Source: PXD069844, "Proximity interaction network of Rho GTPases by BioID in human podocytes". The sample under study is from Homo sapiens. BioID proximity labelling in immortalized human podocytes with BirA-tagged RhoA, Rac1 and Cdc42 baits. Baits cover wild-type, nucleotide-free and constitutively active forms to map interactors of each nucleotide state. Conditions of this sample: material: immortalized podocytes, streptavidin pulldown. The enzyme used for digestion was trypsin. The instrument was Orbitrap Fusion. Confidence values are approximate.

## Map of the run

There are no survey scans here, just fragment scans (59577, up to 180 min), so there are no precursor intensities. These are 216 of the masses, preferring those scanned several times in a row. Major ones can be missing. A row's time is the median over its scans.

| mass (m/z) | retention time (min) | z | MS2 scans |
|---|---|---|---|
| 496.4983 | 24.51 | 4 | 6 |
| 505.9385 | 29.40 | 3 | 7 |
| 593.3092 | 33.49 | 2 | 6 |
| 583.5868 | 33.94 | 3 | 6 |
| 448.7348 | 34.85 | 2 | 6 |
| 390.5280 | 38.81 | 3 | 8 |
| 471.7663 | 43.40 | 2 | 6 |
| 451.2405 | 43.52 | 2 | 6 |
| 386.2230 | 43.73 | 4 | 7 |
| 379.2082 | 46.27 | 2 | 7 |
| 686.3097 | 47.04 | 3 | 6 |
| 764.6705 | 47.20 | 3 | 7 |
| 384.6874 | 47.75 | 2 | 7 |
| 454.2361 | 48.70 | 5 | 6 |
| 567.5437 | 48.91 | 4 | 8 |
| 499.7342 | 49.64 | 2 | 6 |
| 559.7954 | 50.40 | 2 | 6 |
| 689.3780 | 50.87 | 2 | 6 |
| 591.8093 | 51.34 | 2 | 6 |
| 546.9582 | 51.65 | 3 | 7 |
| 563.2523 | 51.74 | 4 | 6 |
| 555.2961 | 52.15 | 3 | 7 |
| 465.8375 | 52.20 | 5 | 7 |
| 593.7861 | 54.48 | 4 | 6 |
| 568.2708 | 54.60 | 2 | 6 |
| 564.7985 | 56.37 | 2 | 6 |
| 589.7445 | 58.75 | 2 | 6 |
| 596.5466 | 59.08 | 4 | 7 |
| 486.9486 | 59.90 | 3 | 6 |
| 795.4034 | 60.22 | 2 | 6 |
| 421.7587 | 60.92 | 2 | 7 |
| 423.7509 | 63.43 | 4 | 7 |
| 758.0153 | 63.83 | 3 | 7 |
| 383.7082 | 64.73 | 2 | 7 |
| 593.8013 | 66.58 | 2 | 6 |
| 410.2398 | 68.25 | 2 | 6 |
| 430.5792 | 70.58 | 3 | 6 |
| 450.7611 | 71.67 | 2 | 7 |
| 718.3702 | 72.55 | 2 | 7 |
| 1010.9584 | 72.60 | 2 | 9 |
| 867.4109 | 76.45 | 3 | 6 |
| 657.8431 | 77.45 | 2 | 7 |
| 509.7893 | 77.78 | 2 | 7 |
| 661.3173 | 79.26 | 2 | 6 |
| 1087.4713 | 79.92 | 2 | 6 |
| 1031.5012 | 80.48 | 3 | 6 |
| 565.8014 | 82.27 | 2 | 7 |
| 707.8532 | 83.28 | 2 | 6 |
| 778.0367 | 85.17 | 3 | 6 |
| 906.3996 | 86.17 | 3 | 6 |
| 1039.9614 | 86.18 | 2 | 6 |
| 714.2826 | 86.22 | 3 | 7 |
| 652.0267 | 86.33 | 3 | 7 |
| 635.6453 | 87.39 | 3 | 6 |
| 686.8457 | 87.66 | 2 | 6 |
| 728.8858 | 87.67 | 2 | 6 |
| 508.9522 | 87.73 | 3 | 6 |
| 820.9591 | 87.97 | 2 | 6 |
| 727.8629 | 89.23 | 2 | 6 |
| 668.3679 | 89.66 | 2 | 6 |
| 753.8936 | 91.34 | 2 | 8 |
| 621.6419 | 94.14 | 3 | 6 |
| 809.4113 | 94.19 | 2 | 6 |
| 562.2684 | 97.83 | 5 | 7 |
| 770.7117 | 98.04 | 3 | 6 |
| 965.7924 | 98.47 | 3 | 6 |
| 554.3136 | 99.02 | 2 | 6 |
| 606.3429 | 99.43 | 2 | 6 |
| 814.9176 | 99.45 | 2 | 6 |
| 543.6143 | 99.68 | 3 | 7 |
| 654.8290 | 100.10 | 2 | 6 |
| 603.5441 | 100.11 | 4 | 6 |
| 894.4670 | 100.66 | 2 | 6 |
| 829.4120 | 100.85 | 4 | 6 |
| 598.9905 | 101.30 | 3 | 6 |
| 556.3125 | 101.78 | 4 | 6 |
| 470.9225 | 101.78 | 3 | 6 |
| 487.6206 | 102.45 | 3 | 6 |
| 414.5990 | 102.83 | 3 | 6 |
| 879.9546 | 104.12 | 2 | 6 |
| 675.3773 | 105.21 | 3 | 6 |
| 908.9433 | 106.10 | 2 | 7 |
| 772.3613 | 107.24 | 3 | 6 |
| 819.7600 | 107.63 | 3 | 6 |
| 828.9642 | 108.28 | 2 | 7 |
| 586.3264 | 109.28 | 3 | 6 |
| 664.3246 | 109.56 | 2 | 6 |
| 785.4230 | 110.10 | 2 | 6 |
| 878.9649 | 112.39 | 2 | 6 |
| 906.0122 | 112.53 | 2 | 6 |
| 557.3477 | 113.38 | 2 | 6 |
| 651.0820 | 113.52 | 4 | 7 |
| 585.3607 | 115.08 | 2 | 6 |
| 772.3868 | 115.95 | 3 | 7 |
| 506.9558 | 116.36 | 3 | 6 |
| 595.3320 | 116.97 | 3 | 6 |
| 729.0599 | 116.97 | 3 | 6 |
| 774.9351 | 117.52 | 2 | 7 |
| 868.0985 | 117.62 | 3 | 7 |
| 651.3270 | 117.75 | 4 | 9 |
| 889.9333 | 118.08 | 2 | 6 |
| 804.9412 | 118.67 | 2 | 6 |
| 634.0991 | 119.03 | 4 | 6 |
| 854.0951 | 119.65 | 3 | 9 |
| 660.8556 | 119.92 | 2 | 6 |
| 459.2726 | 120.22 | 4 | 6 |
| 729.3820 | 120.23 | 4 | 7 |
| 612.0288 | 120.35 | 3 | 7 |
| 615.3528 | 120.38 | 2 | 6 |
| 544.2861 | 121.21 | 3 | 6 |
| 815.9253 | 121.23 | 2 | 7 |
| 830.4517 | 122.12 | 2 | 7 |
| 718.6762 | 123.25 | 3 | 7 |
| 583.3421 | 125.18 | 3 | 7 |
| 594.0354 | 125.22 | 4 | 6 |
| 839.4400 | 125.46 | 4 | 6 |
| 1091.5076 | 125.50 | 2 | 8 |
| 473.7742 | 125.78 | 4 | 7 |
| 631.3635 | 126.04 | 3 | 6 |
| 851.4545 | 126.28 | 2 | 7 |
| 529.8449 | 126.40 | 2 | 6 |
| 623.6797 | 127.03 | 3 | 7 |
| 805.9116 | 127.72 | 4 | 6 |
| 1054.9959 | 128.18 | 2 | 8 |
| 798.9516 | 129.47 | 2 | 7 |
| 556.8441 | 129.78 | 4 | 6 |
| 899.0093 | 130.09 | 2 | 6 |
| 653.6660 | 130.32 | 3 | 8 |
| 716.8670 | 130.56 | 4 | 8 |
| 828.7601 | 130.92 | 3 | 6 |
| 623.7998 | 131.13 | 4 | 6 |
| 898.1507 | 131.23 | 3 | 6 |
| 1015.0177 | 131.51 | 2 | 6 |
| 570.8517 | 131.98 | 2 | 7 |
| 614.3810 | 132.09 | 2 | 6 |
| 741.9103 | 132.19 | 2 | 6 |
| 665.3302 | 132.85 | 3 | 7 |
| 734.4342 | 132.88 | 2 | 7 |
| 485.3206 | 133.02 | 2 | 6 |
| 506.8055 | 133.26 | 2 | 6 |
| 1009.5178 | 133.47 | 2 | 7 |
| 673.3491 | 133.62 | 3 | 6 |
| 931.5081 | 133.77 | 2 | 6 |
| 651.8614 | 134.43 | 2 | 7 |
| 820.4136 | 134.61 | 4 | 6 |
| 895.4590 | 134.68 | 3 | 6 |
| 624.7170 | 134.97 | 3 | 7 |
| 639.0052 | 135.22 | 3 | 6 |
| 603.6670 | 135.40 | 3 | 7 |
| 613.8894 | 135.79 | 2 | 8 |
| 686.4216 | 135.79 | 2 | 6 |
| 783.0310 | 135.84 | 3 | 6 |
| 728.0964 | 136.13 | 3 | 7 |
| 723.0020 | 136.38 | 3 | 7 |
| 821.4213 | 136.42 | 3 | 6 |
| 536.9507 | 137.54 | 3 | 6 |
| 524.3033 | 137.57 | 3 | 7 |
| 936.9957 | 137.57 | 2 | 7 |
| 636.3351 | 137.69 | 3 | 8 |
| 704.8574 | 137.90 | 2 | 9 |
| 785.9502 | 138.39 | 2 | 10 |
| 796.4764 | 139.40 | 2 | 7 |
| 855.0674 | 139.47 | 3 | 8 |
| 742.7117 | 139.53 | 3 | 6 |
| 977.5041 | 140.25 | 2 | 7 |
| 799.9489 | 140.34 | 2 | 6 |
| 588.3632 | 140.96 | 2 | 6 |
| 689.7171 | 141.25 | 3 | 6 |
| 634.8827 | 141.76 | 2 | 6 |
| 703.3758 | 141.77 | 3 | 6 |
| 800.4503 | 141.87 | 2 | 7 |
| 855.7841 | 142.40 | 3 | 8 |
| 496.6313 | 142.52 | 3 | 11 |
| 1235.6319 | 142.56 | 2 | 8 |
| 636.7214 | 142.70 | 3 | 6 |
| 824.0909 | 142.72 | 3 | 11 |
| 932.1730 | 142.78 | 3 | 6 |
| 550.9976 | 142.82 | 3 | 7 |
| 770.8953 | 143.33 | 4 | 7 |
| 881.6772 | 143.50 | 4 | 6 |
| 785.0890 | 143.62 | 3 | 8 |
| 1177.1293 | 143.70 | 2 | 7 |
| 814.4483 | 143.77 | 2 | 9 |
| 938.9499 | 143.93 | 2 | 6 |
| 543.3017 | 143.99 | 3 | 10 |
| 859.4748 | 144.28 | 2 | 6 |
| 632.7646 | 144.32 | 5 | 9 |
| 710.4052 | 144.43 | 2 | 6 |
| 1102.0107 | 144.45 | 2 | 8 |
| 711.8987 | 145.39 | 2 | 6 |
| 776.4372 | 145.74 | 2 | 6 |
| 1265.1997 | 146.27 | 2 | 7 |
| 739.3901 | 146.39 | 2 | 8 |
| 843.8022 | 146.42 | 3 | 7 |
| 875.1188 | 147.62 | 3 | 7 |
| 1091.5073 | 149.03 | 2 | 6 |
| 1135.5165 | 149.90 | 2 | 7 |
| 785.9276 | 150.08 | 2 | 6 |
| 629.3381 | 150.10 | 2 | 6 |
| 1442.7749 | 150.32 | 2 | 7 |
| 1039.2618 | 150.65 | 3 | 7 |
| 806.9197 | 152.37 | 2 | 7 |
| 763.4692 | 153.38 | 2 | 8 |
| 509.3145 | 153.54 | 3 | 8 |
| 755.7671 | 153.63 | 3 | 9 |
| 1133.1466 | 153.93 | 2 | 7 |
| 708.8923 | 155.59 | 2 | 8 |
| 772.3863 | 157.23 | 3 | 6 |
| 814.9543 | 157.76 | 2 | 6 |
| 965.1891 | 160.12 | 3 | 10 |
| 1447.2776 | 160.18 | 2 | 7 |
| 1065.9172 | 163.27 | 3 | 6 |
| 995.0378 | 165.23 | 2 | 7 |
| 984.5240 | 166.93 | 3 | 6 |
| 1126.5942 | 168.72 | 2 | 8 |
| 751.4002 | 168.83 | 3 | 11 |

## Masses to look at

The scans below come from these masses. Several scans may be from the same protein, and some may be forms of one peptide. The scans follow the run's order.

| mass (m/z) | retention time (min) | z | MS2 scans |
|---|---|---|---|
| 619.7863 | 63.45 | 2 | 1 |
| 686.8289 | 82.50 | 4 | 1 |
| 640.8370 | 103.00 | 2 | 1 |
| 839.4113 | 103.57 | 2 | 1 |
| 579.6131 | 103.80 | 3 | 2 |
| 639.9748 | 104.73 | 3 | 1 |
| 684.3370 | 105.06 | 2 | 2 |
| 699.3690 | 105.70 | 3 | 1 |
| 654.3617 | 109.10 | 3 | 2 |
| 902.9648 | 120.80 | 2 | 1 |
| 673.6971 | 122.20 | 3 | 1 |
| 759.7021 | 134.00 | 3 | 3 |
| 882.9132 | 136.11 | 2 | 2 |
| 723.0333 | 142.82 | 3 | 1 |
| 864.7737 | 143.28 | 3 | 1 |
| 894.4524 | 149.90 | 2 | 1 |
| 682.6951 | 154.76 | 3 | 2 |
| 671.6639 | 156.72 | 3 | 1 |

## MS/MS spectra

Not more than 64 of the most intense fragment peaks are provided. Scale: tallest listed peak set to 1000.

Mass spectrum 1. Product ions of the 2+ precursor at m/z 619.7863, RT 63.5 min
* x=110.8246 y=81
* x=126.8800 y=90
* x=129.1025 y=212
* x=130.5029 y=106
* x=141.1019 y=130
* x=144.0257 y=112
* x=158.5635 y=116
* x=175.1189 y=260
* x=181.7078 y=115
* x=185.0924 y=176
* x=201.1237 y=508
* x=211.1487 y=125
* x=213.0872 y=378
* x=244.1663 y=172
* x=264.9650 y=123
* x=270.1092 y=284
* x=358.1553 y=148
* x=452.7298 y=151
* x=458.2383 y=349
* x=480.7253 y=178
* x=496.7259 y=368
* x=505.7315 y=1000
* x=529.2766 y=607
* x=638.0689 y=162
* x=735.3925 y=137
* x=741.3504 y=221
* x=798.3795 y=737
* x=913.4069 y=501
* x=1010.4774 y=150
Proposed peptide: DLPDGPDAPADR
P(correct): 0.99
From: Synaptosomal-associated protein 29 (SNAP29, O95721)
Fragment ions: 505.73 y10++; 798.38 y8; 529.28 y5; 201.12 a2; 913.41 y9; 213.09 PD internal; 496.73 y10-H2O++; 458.24 y4; 270.11 PDG internal; 175.12 y1; 741.35 y7; 185.09 PD-CO internal

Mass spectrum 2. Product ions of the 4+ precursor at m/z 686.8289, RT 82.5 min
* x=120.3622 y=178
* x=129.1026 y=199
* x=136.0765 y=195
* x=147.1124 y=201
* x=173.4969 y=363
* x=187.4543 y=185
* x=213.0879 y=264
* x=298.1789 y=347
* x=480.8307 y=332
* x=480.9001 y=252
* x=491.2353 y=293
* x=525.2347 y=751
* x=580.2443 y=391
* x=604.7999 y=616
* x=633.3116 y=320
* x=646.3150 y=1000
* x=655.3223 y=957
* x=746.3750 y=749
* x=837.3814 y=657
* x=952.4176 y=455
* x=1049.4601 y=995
Proposed peptide: TNHIGHTGYLNTVTVSPDGSLC(cm)ASGGK
P(correct): 0.90
From: Small ribosomal subunit protein RACK1 (RACK1, P63244)
Fragment ions: 646.32 b12-H2O++; 1049.46 y11; 655.32 b12++; 525.23 y11++; 746.38 b14-H2O++; 837.38 y9; 604.80 b11++; 952.42 y10; 580.24 y6; 491.24 b9++; 213.09 PD internal; 147.11 y1; 129.10 y1-H2O; 136.08 imm(Y)

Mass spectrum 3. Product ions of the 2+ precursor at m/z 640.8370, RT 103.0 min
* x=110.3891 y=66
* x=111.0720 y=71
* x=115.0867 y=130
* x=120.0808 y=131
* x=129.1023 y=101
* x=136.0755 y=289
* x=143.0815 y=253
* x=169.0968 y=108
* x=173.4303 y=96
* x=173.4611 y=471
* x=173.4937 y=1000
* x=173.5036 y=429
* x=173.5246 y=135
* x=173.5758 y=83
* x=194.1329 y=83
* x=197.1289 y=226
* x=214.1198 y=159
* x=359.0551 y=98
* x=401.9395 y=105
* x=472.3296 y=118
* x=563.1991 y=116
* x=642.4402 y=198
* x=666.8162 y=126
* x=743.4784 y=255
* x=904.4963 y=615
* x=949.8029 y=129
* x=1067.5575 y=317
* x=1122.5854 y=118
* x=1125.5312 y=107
Proposed peptide: AAAYC(cm)TGLLLAR
P(correct): 0.99
From: Large ribosomal subunit protein uL18 (RPL5, P46777)
Fragment ions: 904.50 y8; 1067.56 y9; 136.08 imm(Y); 743.48 y7; 143.08 b2; 642.44 y6; 214.12 b3; 115.09 a2; 472.33 y4

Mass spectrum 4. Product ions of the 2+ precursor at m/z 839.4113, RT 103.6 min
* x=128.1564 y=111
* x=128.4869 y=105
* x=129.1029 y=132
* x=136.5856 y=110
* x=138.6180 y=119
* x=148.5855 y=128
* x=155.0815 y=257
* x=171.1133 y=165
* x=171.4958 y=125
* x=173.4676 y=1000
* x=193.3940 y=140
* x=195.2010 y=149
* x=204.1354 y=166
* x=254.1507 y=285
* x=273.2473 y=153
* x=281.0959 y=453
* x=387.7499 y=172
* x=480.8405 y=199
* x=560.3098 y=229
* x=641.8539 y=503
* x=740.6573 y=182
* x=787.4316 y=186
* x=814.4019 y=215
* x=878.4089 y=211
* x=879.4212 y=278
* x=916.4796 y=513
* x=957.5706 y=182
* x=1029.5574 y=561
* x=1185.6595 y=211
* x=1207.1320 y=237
Proposed peptide: C(cm)FSPGVIEVQEVQGK
P(correct): 0.99
From: DNA-directed RNA polymerases I and III subunit RPAC1 (POLR1C, O15160)
Fragment ions: 1029.56 y9; 916.48 y8; 641.85 y12++; 281.10 a2; 254.15 PGV internal; 560.31 y5; 1185.66 y11; 787.43 y7; 204.14 y2; 129.10 y1-H2O

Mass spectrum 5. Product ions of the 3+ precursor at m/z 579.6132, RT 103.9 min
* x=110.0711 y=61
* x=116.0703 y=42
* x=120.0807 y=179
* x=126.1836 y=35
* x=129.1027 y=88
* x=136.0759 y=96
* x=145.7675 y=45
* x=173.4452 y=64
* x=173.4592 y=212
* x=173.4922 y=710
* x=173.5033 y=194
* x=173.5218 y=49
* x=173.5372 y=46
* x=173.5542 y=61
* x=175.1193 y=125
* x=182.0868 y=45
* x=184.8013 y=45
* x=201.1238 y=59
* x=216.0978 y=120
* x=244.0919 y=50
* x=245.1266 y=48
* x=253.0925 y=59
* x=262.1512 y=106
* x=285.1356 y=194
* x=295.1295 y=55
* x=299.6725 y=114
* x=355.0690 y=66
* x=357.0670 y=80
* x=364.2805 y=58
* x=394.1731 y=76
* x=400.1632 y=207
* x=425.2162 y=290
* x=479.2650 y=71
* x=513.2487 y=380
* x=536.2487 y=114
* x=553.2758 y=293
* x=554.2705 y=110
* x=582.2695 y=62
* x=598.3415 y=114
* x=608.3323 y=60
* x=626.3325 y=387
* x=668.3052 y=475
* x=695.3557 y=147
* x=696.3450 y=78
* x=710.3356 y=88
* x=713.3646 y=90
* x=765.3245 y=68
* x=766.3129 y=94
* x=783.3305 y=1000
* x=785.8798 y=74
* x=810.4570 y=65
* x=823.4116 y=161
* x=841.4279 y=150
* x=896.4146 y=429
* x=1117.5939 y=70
Proposed peptide: FHDLLSQLDDQYSR
P(correct): 0.99
From: Signal transducer and activator of transcription 1-alpha/beta (STAT1, P42224)
Fragment ions: 783.33 y6; 668.31 y5; 896.41 y7; 626.33 b5; 513.25 b4; 553.28 y4; 425.22 y3; 400.16 b3; 285.14 b2; 120.08 imm(F); 823.41 b7-H2O; 841.43 b7; 695.36 b6-H2O; 175.12 y1; 216.10 SQ internal; 536.25 y4-NH3; 598.34 a5; 262.15 y2; 136.08 imm(Y); 713.36 b6; 479.27 HDLL internal; 765.32 y6-H2O; 110.07 imm(H); 253.09 HD internal; 201.12 LS internal; 244.09 DQ internal; 245.13 y2-NH3

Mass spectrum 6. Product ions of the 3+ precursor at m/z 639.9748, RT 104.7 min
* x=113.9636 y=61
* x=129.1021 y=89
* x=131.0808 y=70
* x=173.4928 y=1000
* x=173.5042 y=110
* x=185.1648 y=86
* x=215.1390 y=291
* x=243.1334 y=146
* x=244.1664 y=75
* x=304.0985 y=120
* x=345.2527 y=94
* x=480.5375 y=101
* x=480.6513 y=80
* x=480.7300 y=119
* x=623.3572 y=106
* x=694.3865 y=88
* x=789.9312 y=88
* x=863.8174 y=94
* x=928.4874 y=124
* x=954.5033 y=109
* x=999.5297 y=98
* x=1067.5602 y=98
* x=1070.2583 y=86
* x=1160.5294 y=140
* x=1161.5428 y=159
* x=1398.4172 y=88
Proposed peptide: IEGDMIVC(cm)AAYAHELPK
P(correct): 0.90
From: Large ribosomal subunit protein uL18 (RPL5, P46777)
Fragment ions: 215.14 a2; 1161.54 y10 13C; 243.13 b2; 1160.53 y10; 928.49 y8; 304.10 GDM internal; 623.36 y5; 999.53 y9; 129.10 y1-H2O; 694.39 y6; 244.17 y2

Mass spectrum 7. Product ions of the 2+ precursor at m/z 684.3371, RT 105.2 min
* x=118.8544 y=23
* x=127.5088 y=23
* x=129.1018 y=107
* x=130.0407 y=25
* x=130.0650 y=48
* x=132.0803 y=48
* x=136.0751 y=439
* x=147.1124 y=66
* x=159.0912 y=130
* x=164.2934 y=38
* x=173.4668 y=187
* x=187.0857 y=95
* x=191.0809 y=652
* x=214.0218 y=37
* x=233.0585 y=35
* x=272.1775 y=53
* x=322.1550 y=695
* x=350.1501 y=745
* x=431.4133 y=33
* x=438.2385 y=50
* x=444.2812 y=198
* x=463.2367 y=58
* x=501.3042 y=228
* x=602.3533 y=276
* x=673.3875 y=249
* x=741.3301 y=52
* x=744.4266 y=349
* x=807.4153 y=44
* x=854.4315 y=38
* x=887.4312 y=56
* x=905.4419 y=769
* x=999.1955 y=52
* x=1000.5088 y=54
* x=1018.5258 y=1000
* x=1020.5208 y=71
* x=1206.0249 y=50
Proposed peptide: YWLC(cm)AATGPSIK
P(correct): 0.99
From: Small ribosomal subunit protein RACK1 (RACK1, P63244)
Fragment ions: 1018.53 y10; 905.44 y9; 350.15 b2; 322.16 a2; 136.08 imm(Y); 744.43 y8; 602.35 y6; 673.39 y7; 501.30 y5; 444.28 y4; 159.09 imm(W); 129.10 y1-H2O; 147.11 y1; 463.24 b3; 887.43 y9-H2O; 1000.51 y10-H2O; 233.06 C(cm)A internal

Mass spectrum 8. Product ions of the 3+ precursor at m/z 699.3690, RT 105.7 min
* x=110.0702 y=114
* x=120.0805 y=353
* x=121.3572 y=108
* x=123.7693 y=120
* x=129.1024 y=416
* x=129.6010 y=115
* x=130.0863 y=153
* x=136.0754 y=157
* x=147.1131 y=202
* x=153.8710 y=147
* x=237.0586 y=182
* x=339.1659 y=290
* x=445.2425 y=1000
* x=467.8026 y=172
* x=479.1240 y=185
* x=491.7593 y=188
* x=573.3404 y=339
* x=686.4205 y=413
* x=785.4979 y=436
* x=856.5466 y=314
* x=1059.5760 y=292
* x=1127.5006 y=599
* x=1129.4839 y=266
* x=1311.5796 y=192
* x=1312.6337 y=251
Proposed peptide: (pyro)-QVQFHQGFGDLAVLKPSNK
P(correct): 0.90
From: Unconventional myosin-Ie (MYO1E, Q12965)
Fragment ions: 445.24 y4; 1127.50 b10; 785.50 y7; 129.10 y1-H2O; 686.42 y6; 120.08 imm(F); 573.34 y5; 339.17 b3; 147.11 y1; 130.09 y1-NH3; 110.07 imm(H)

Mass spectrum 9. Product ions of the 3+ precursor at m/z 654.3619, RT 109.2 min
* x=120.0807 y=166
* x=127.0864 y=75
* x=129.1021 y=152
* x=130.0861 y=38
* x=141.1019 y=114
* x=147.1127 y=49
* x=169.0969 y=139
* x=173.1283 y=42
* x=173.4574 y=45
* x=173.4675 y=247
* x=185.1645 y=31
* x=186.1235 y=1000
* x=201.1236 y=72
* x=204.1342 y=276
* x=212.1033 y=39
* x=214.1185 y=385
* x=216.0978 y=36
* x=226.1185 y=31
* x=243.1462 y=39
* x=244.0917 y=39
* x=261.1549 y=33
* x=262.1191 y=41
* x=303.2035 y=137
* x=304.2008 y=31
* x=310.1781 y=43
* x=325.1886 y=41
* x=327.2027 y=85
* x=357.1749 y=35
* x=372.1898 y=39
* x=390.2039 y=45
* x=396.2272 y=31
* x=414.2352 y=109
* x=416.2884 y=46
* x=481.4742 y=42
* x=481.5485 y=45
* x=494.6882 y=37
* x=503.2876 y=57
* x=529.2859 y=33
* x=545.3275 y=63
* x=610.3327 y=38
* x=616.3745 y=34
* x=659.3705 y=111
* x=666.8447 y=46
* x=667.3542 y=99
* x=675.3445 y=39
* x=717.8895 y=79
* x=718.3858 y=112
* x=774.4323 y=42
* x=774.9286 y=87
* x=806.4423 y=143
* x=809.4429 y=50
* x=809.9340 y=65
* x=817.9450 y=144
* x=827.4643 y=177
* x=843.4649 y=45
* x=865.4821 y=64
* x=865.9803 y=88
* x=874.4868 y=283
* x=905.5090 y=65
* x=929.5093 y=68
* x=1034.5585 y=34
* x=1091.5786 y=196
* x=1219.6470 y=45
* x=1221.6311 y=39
Proposed peptide: NVLSLTNKGEVFNELVGK
P(correct): 0.99
From: Integrin beta-1 (ITGB1, P05556)
Fragment ions: 186.12 a2; 214.12 b2; 874.49 y16++; 204.13 y2; 1091.58 y10; 120.08 imm(F); 129.10 y1-H2O; 817.95 y15++; 806.44 y7; 303.20 y3; 718.39 y13++ 13C; 659.37 y6; 414.24 b4; 667.35 y12++; 865.98 y16-NH3++; 327.20 b3; 717.89 y13++; 201.12 LS internal; 905.51 y8; 865.48 y16-H2O++; 545.33 y5; 809.44 y15-NH3++; 147.11 y1; 416.29 y4; 1219.65 y11; 310.18 b3-NH3; 173.13 LS-CO internal; 774.43 y14++; 262.12 FN internal; 243.15 NK internal; 244.09 NE internal; 130.09 y1-NH3; 610.33 y11++; 216.10 TN internal; 357.17 NEL internal; 1034.56 y9; 396.23 b4-H2O

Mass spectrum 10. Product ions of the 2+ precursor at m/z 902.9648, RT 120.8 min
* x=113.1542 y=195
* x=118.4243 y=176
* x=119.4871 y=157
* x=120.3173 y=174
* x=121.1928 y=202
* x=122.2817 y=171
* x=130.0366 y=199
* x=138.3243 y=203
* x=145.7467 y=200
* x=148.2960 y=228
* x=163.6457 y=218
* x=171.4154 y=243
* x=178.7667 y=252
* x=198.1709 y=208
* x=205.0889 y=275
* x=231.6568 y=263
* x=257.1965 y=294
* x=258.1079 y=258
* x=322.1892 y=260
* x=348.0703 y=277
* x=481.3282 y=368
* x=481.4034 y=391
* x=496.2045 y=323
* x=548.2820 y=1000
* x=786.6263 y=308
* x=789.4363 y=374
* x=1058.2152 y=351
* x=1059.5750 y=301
Proposed peptide: QEIFQEQLAAVPEFR
P(correct): 0.90
From: Coatomer subunit gamma-1 (COPG1, Q9Y678)
Fragment ions: 548.28 y4; 789.44 y7; 322.19 y2; 258.11 b2

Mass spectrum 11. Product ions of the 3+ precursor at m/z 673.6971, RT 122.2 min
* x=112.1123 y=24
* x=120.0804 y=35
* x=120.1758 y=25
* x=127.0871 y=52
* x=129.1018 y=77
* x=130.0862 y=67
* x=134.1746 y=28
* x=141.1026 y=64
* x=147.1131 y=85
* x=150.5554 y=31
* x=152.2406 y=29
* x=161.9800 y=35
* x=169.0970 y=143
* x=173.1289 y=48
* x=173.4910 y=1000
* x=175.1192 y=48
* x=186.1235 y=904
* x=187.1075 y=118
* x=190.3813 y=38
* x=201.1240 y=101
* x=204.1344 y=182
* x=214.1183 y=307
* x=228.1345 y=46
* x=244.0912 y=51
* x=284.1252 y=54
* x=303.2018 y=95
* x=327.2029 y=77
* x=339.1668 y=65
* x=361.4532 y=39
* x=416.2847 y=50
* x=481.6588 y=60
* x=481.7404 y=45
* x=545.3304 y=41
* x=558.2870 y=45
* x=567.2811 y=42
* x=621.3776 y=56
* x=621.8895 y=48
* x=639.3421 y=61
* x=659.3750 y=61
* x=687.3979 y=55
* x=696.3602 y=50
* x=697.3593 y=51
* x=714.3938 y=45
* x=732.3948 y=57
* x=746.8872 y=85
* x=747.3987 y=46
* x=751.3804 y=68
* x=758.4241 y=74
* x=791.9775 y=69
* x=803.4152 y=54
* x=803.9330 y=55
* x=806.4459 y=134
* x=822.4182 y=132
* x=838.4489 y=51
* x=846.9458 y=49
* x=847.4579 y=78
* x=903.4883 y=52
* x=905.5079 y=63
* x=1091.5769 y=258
Against scan 9, this peptide measures about 58.01 Da heavier. Recurring here: scan 9's y2, y3, y4, y5, y6, y7, y8 and y10. Moved by the same mass, divided by the ion's charge: that scan's y11++ to 639.34, y12++ to 696.36, y13++ to 746.89, y15++ to 846.95, y16++ to 903.49.
Proposed peptide: NVLSLTNK(cm)GEVFNELVGK
P(correct): 0.75
From: Integrin beta-1 (ITGB1, P05556), if the peptide is right
Fragment ions: 186.12 a2; 214.12 b2; 1091.58 y10; 204.13 y2; 806.45 y7; 187.11 y2-NH3; 201.12 LS internal; 303.20 y3; 147.11 y1; 746.89 y13++; 129.10 y1-H2O; 327.20 b3; 130.09 y1-NH3; 905.51 y8; 639.34 y11++; 659.38 y6; 903.49 y16++; 244.09 NE internal; 416.28 y4; 696.36 y12++; 846.95 y15++; 173.13 LS-CO internal; 545.33 y5; 120.08 imm(F)

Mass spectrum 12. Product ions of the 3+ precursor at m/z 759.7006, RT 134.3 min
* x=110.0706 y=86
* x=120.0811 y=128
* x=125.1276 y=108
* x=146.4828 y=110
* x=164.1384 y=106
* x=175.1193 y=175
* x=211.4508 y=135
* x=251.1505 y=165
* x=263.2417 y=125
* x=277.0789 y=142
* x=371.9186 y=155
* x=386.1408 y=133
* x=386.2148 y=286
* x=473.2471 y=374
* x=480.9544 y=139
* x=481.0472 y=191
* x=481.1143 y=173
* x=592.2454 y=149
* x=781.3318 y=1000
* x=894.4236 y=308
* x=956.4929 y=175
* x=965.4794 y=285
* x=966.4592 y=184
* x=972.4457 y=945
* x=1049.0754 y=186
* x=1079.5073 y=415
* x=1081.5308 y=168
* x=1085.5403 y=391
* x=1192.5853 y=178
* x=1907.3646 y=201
Proposed peptide: HLYTLDGGDIINALC(cm)FSPNR
P(correct): 0.90
From: Small ribosomal subunit protein RACK1 (RACK1, P63244)
Fragment ions: 781.33 y6; 972.45 b9; 1079.51 y9; 1085.54 b10; 473.25 y4; 894.42 y7; 386.21 y3; 1192.59 y10; 175.12 y1; 251.15 b2; 120.08 imm(F); 110.07 imm(H)

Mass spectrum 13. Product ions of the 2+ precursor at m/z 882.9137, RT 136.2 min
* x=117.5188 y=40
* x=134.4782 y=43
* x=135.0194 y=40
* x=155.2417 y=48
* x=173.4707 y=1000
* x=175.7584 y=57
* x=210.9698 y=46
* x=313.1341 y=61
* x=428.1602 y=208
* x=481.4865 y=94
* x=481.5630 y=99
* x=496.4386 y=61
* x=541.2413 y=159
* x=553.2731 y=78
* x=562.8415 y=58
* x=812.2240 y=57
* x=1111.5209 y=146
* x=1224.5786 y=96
Proposed peptide: (fo)-FHDLLSQLDDQYSR
P(correct): 0.40
From: Signal transducer and activator of transcription 1-alpha/beta (STAT1, P42224), if the peptide is right
Fragment ions: 428.16 b3; 541.24 b4; 1111.52 y9; 1224.58 y10; 553.27 y4; 313.13 b2

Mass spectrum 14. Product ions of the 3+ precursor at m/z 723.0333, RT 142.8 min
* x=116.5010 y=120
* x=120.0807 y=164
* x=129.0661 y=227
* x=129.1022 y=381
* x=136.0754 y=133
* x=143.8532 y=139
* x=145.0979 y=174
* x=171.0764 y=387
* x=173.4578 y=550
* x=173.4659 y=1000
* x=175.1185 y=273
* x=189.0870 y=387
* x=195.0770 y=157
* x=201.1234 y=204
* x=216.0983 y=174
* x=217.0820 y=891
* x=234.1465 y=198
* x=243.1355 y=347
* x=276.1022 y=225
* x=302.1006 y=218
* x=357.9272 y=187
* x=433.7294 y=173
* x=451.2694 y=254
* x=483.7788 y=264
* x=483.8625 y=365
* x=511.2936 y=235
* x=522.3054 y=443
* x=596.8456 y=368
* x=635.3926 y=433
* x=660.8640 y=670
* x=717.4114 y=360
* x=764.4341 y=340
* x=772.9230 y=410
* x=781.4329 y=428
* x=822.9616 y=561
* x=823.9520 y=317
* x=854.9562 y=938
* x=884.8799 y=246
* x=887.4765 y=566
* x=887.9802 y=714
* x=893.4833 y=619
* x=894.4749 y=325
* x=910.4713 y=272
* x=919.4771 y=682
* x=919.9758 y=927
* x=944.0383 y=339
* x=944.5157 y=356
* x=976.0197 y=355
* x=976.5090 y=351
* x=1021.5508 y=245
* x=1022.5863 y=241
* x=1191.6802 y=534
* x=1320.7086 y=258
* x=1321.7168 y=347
Proposed peptide: TDLEM(ox)QIEGLKEELAYLR
P(correct): 0.90
From: Keratin, type I cytoskeletal 16 (KRT16, P08779) (or a close relative), a common contaminant
Fragment ions: 854.96 y14++; 919.98 y15++ 13C; 217.08 b2; 887.98 y15-CH4SO++ 13C; 919.48 y15++; 660.86 y11++; 893.48 y7; 887.48 y15-CH4SO++; 822.96 y14-CH4SO++; 1191.68 y10; 522.31 y4; 635.39 y5; 781.43 y13++; 772.92 y13-NH3++; 189.09 a2; 717.41 y12++; 976.02 y16++; 243.14 LE internal; 1321.72 y11 13C; 764.43 y6; 175.12 y1; 910.47 y15-H2O++; 1320.71 y11; 451.27 y3; 511.29 y8++; 276.10 M(ox)Q internal; 136.08 imm(Y)

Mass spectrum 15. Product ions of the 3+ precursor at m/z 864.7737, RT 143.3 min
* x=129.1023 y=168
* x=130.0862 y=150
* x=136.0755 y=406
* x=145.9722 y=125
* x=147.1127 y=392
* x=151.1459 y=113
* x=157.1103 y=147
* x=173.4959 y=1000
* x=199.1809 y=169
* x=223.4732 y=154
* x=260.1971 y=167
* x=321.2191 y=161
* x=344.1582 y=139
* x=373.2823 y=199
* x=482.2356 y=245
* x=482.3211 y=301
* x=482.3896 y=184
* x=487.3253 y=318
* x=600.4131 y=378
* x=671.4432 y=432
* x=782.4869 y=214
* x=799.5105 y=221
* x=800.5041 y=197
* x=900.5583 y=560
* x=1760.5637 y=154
Proposed peptide: IIQNTEAGTEDYEDLTQALNLIK
P(correct): 0.90
From: Rho guanine nucleotide exchange factor 18 (ARHGEF18, Q6ZSZ5)
Fragment ions: 900.56 y8; 671.44 y6; 136.08 imm(Y); 147.11 y1; 600.41 y5; 487.33 y4; 799.51 y7; 782.49 y7-NH3; 373.28 y3; 199.18 a2; 129.10 y1-H2O; 260.20 y2; 130.09 y1-NH3; 344.16 QNT internal

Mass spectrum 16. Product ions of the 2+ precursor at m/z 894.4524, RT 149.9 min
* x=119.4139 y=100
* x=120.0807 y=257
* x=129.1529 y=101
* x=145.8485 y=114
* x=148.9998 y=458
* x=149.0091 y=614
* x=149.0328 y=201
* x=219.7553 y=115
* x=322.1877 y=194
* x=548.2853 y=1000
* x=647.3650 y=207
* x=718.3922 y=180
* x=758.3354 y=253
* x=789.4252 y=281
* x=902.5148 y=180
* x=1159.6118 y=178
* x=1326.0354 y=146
Against scan 10, this peptide measures about 17.02 Da lighter. Recurring here: scan 10's y2, y4 and y7.
Proposed peptide: (pyro)-QEIFQEQLAAVPEFR
P(correct): 0.99
From: Coatomer subunit gamma-1 (COPG1, Q9Y678)
Fragment ions: 548.29 y4; 789.43 y7; 120.08 imm(F); 758.34 b6; 322.19 y2; 718.39 y6; 902.51 y8; 1159.61 y10

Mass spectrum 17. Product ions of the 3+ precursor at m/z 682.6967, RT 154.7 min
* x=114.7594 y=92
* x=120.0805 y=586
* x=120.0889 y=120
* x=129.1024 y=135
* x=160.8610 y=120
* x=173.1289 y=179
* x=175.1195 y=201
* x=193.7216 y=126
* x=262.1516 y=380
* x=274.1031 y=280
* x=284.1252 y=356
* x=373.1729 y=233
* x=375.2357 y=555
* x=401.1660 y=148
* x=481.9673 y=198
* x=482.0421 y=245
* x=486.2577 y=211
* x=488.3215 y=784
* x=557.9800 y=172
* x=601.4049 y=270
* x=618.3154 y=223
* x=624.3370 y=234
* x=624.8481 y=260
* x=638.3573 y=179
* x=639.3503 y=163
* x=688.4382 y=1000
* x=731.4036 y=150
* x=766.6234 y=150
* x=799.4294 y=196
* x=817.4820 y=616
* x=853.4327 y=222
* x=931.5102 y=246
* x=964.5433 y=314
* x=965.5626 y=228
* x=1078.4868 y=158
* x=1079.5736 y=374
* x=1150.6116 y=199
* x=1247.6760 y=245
Proposed peptide: TGDVLLAEPADFESLLLSR
P(correct): 0.99
From: Probable ATP-dependent RNA helicase DDX20 (DDX20, Q9UHI6)
Fragment ions: 688.44 y6; 488.32 y4; 817.48 y7; 120.08 imm(F); 375.24 y3; 262.15 y2; 1079.57 y9; 284.13 PAD internal; 964.54 y8; 274.10 b3; 601.40 y5; 1247.68 y11; 624.34 y11++; 373.17 b4; 486.26 b5; 175.12 y1; 1150.61 y10; 799.43 b8

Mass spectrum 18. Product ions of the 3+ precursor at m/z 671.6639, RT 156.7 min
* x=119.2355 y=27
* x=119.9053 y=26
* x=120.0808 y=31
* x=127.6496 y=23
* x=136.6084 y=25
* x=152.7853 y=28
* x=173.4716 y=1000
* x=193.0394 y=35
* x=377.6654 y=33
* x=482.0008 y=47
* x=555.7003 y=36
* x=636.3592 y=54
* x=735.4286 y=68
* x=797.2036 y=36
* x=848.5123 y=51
Proposed peptide: EM(ox)SC(cm)IAEDVIIVTSSLTK
P(correct): 0.60
From: Coatomer subunit gamma-1 (COPG1, Q9Y678), if the peptide is right
Fragment ions: 735.43 y7; 636.36 y6; 848.51 y8

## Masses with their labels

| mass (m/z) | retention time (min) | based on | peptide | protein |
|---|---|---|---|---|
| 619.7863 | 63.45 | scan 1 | DLPDGPDAPADR | SNAP29 |
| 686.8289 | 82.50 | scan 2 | TNHIGHTGYLNTVTVSPDGSLC(cm)ASGGK | RACK1 |
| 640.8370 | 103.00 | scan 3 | AAAYC(cm)TGLLLAR | RPL5 |
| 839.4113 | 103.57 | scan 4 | C(cm)FSPGVIEVQEVQGK | POLR1C |
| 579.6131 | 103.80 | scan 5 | FHDLLSQLDDQYSR | STAT1 |
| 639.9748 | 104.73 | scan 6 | IEGDMIVC(cm)AAYAHELPK | RPL5 |
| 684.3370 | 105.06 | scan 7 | YWLC(cm)AATGPSIK | RACK1 |
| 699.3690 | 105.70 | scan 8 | (pyro)-QVQFHQGFGDLAVLKPSNK | MYO1E |
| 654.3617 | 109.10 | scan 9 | NVLSLTNKGEVFNELVGK | ITGB1 |
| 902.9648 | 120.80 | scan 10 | QEIFQEQLAAVPEFR | COPG1 |
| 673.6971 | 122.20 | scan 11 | NVLSLTNK(cm)GEVFNELVGK (uncertain) | ITGB1, if the peptide is right |
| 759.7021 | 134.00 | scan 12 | HLYTLDGGDIINALC(cm)FSPNR | RACK1 |
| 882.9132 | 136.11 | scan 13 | (fo)-FHDLLSQLDDQYSR (only a guess) | STAT1, if the peptide is right |
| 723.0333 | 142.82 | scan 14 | TDLEM(ox)QIEGLKEELAYLR | KRT16 (or a close relative), a contaminant |
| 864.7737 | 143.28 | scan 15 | IIQNTEAGTEDYEDLTQALNLIK | ARHGEF18 |
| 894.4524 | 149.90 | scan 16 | (pyro)-QEIFQEQLAAVPEFR | COPG1 |
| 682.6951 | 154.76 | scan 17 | TGDVLLAEPADFESLLLSR | DDX20 |
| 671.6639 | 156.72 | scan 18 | EM(ox)SC(cm)IAEDVIIVTSSLTK (uncertain) | COPG1, if the peptide is right |

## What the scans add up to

- Scans 2, 7 and 12: 3 peptides of Small ribosomal subunit protein RACK1 (RACK1, P63244). These scans cover residues 186-212 and 226-257 of its 317 residues.
- Scans 3 and 6: 2 peptides of Large ribosomal subunit protein uL18 (RPL5, P46777). These scans cover residues 69-85 and 96-107 of its 297 residues.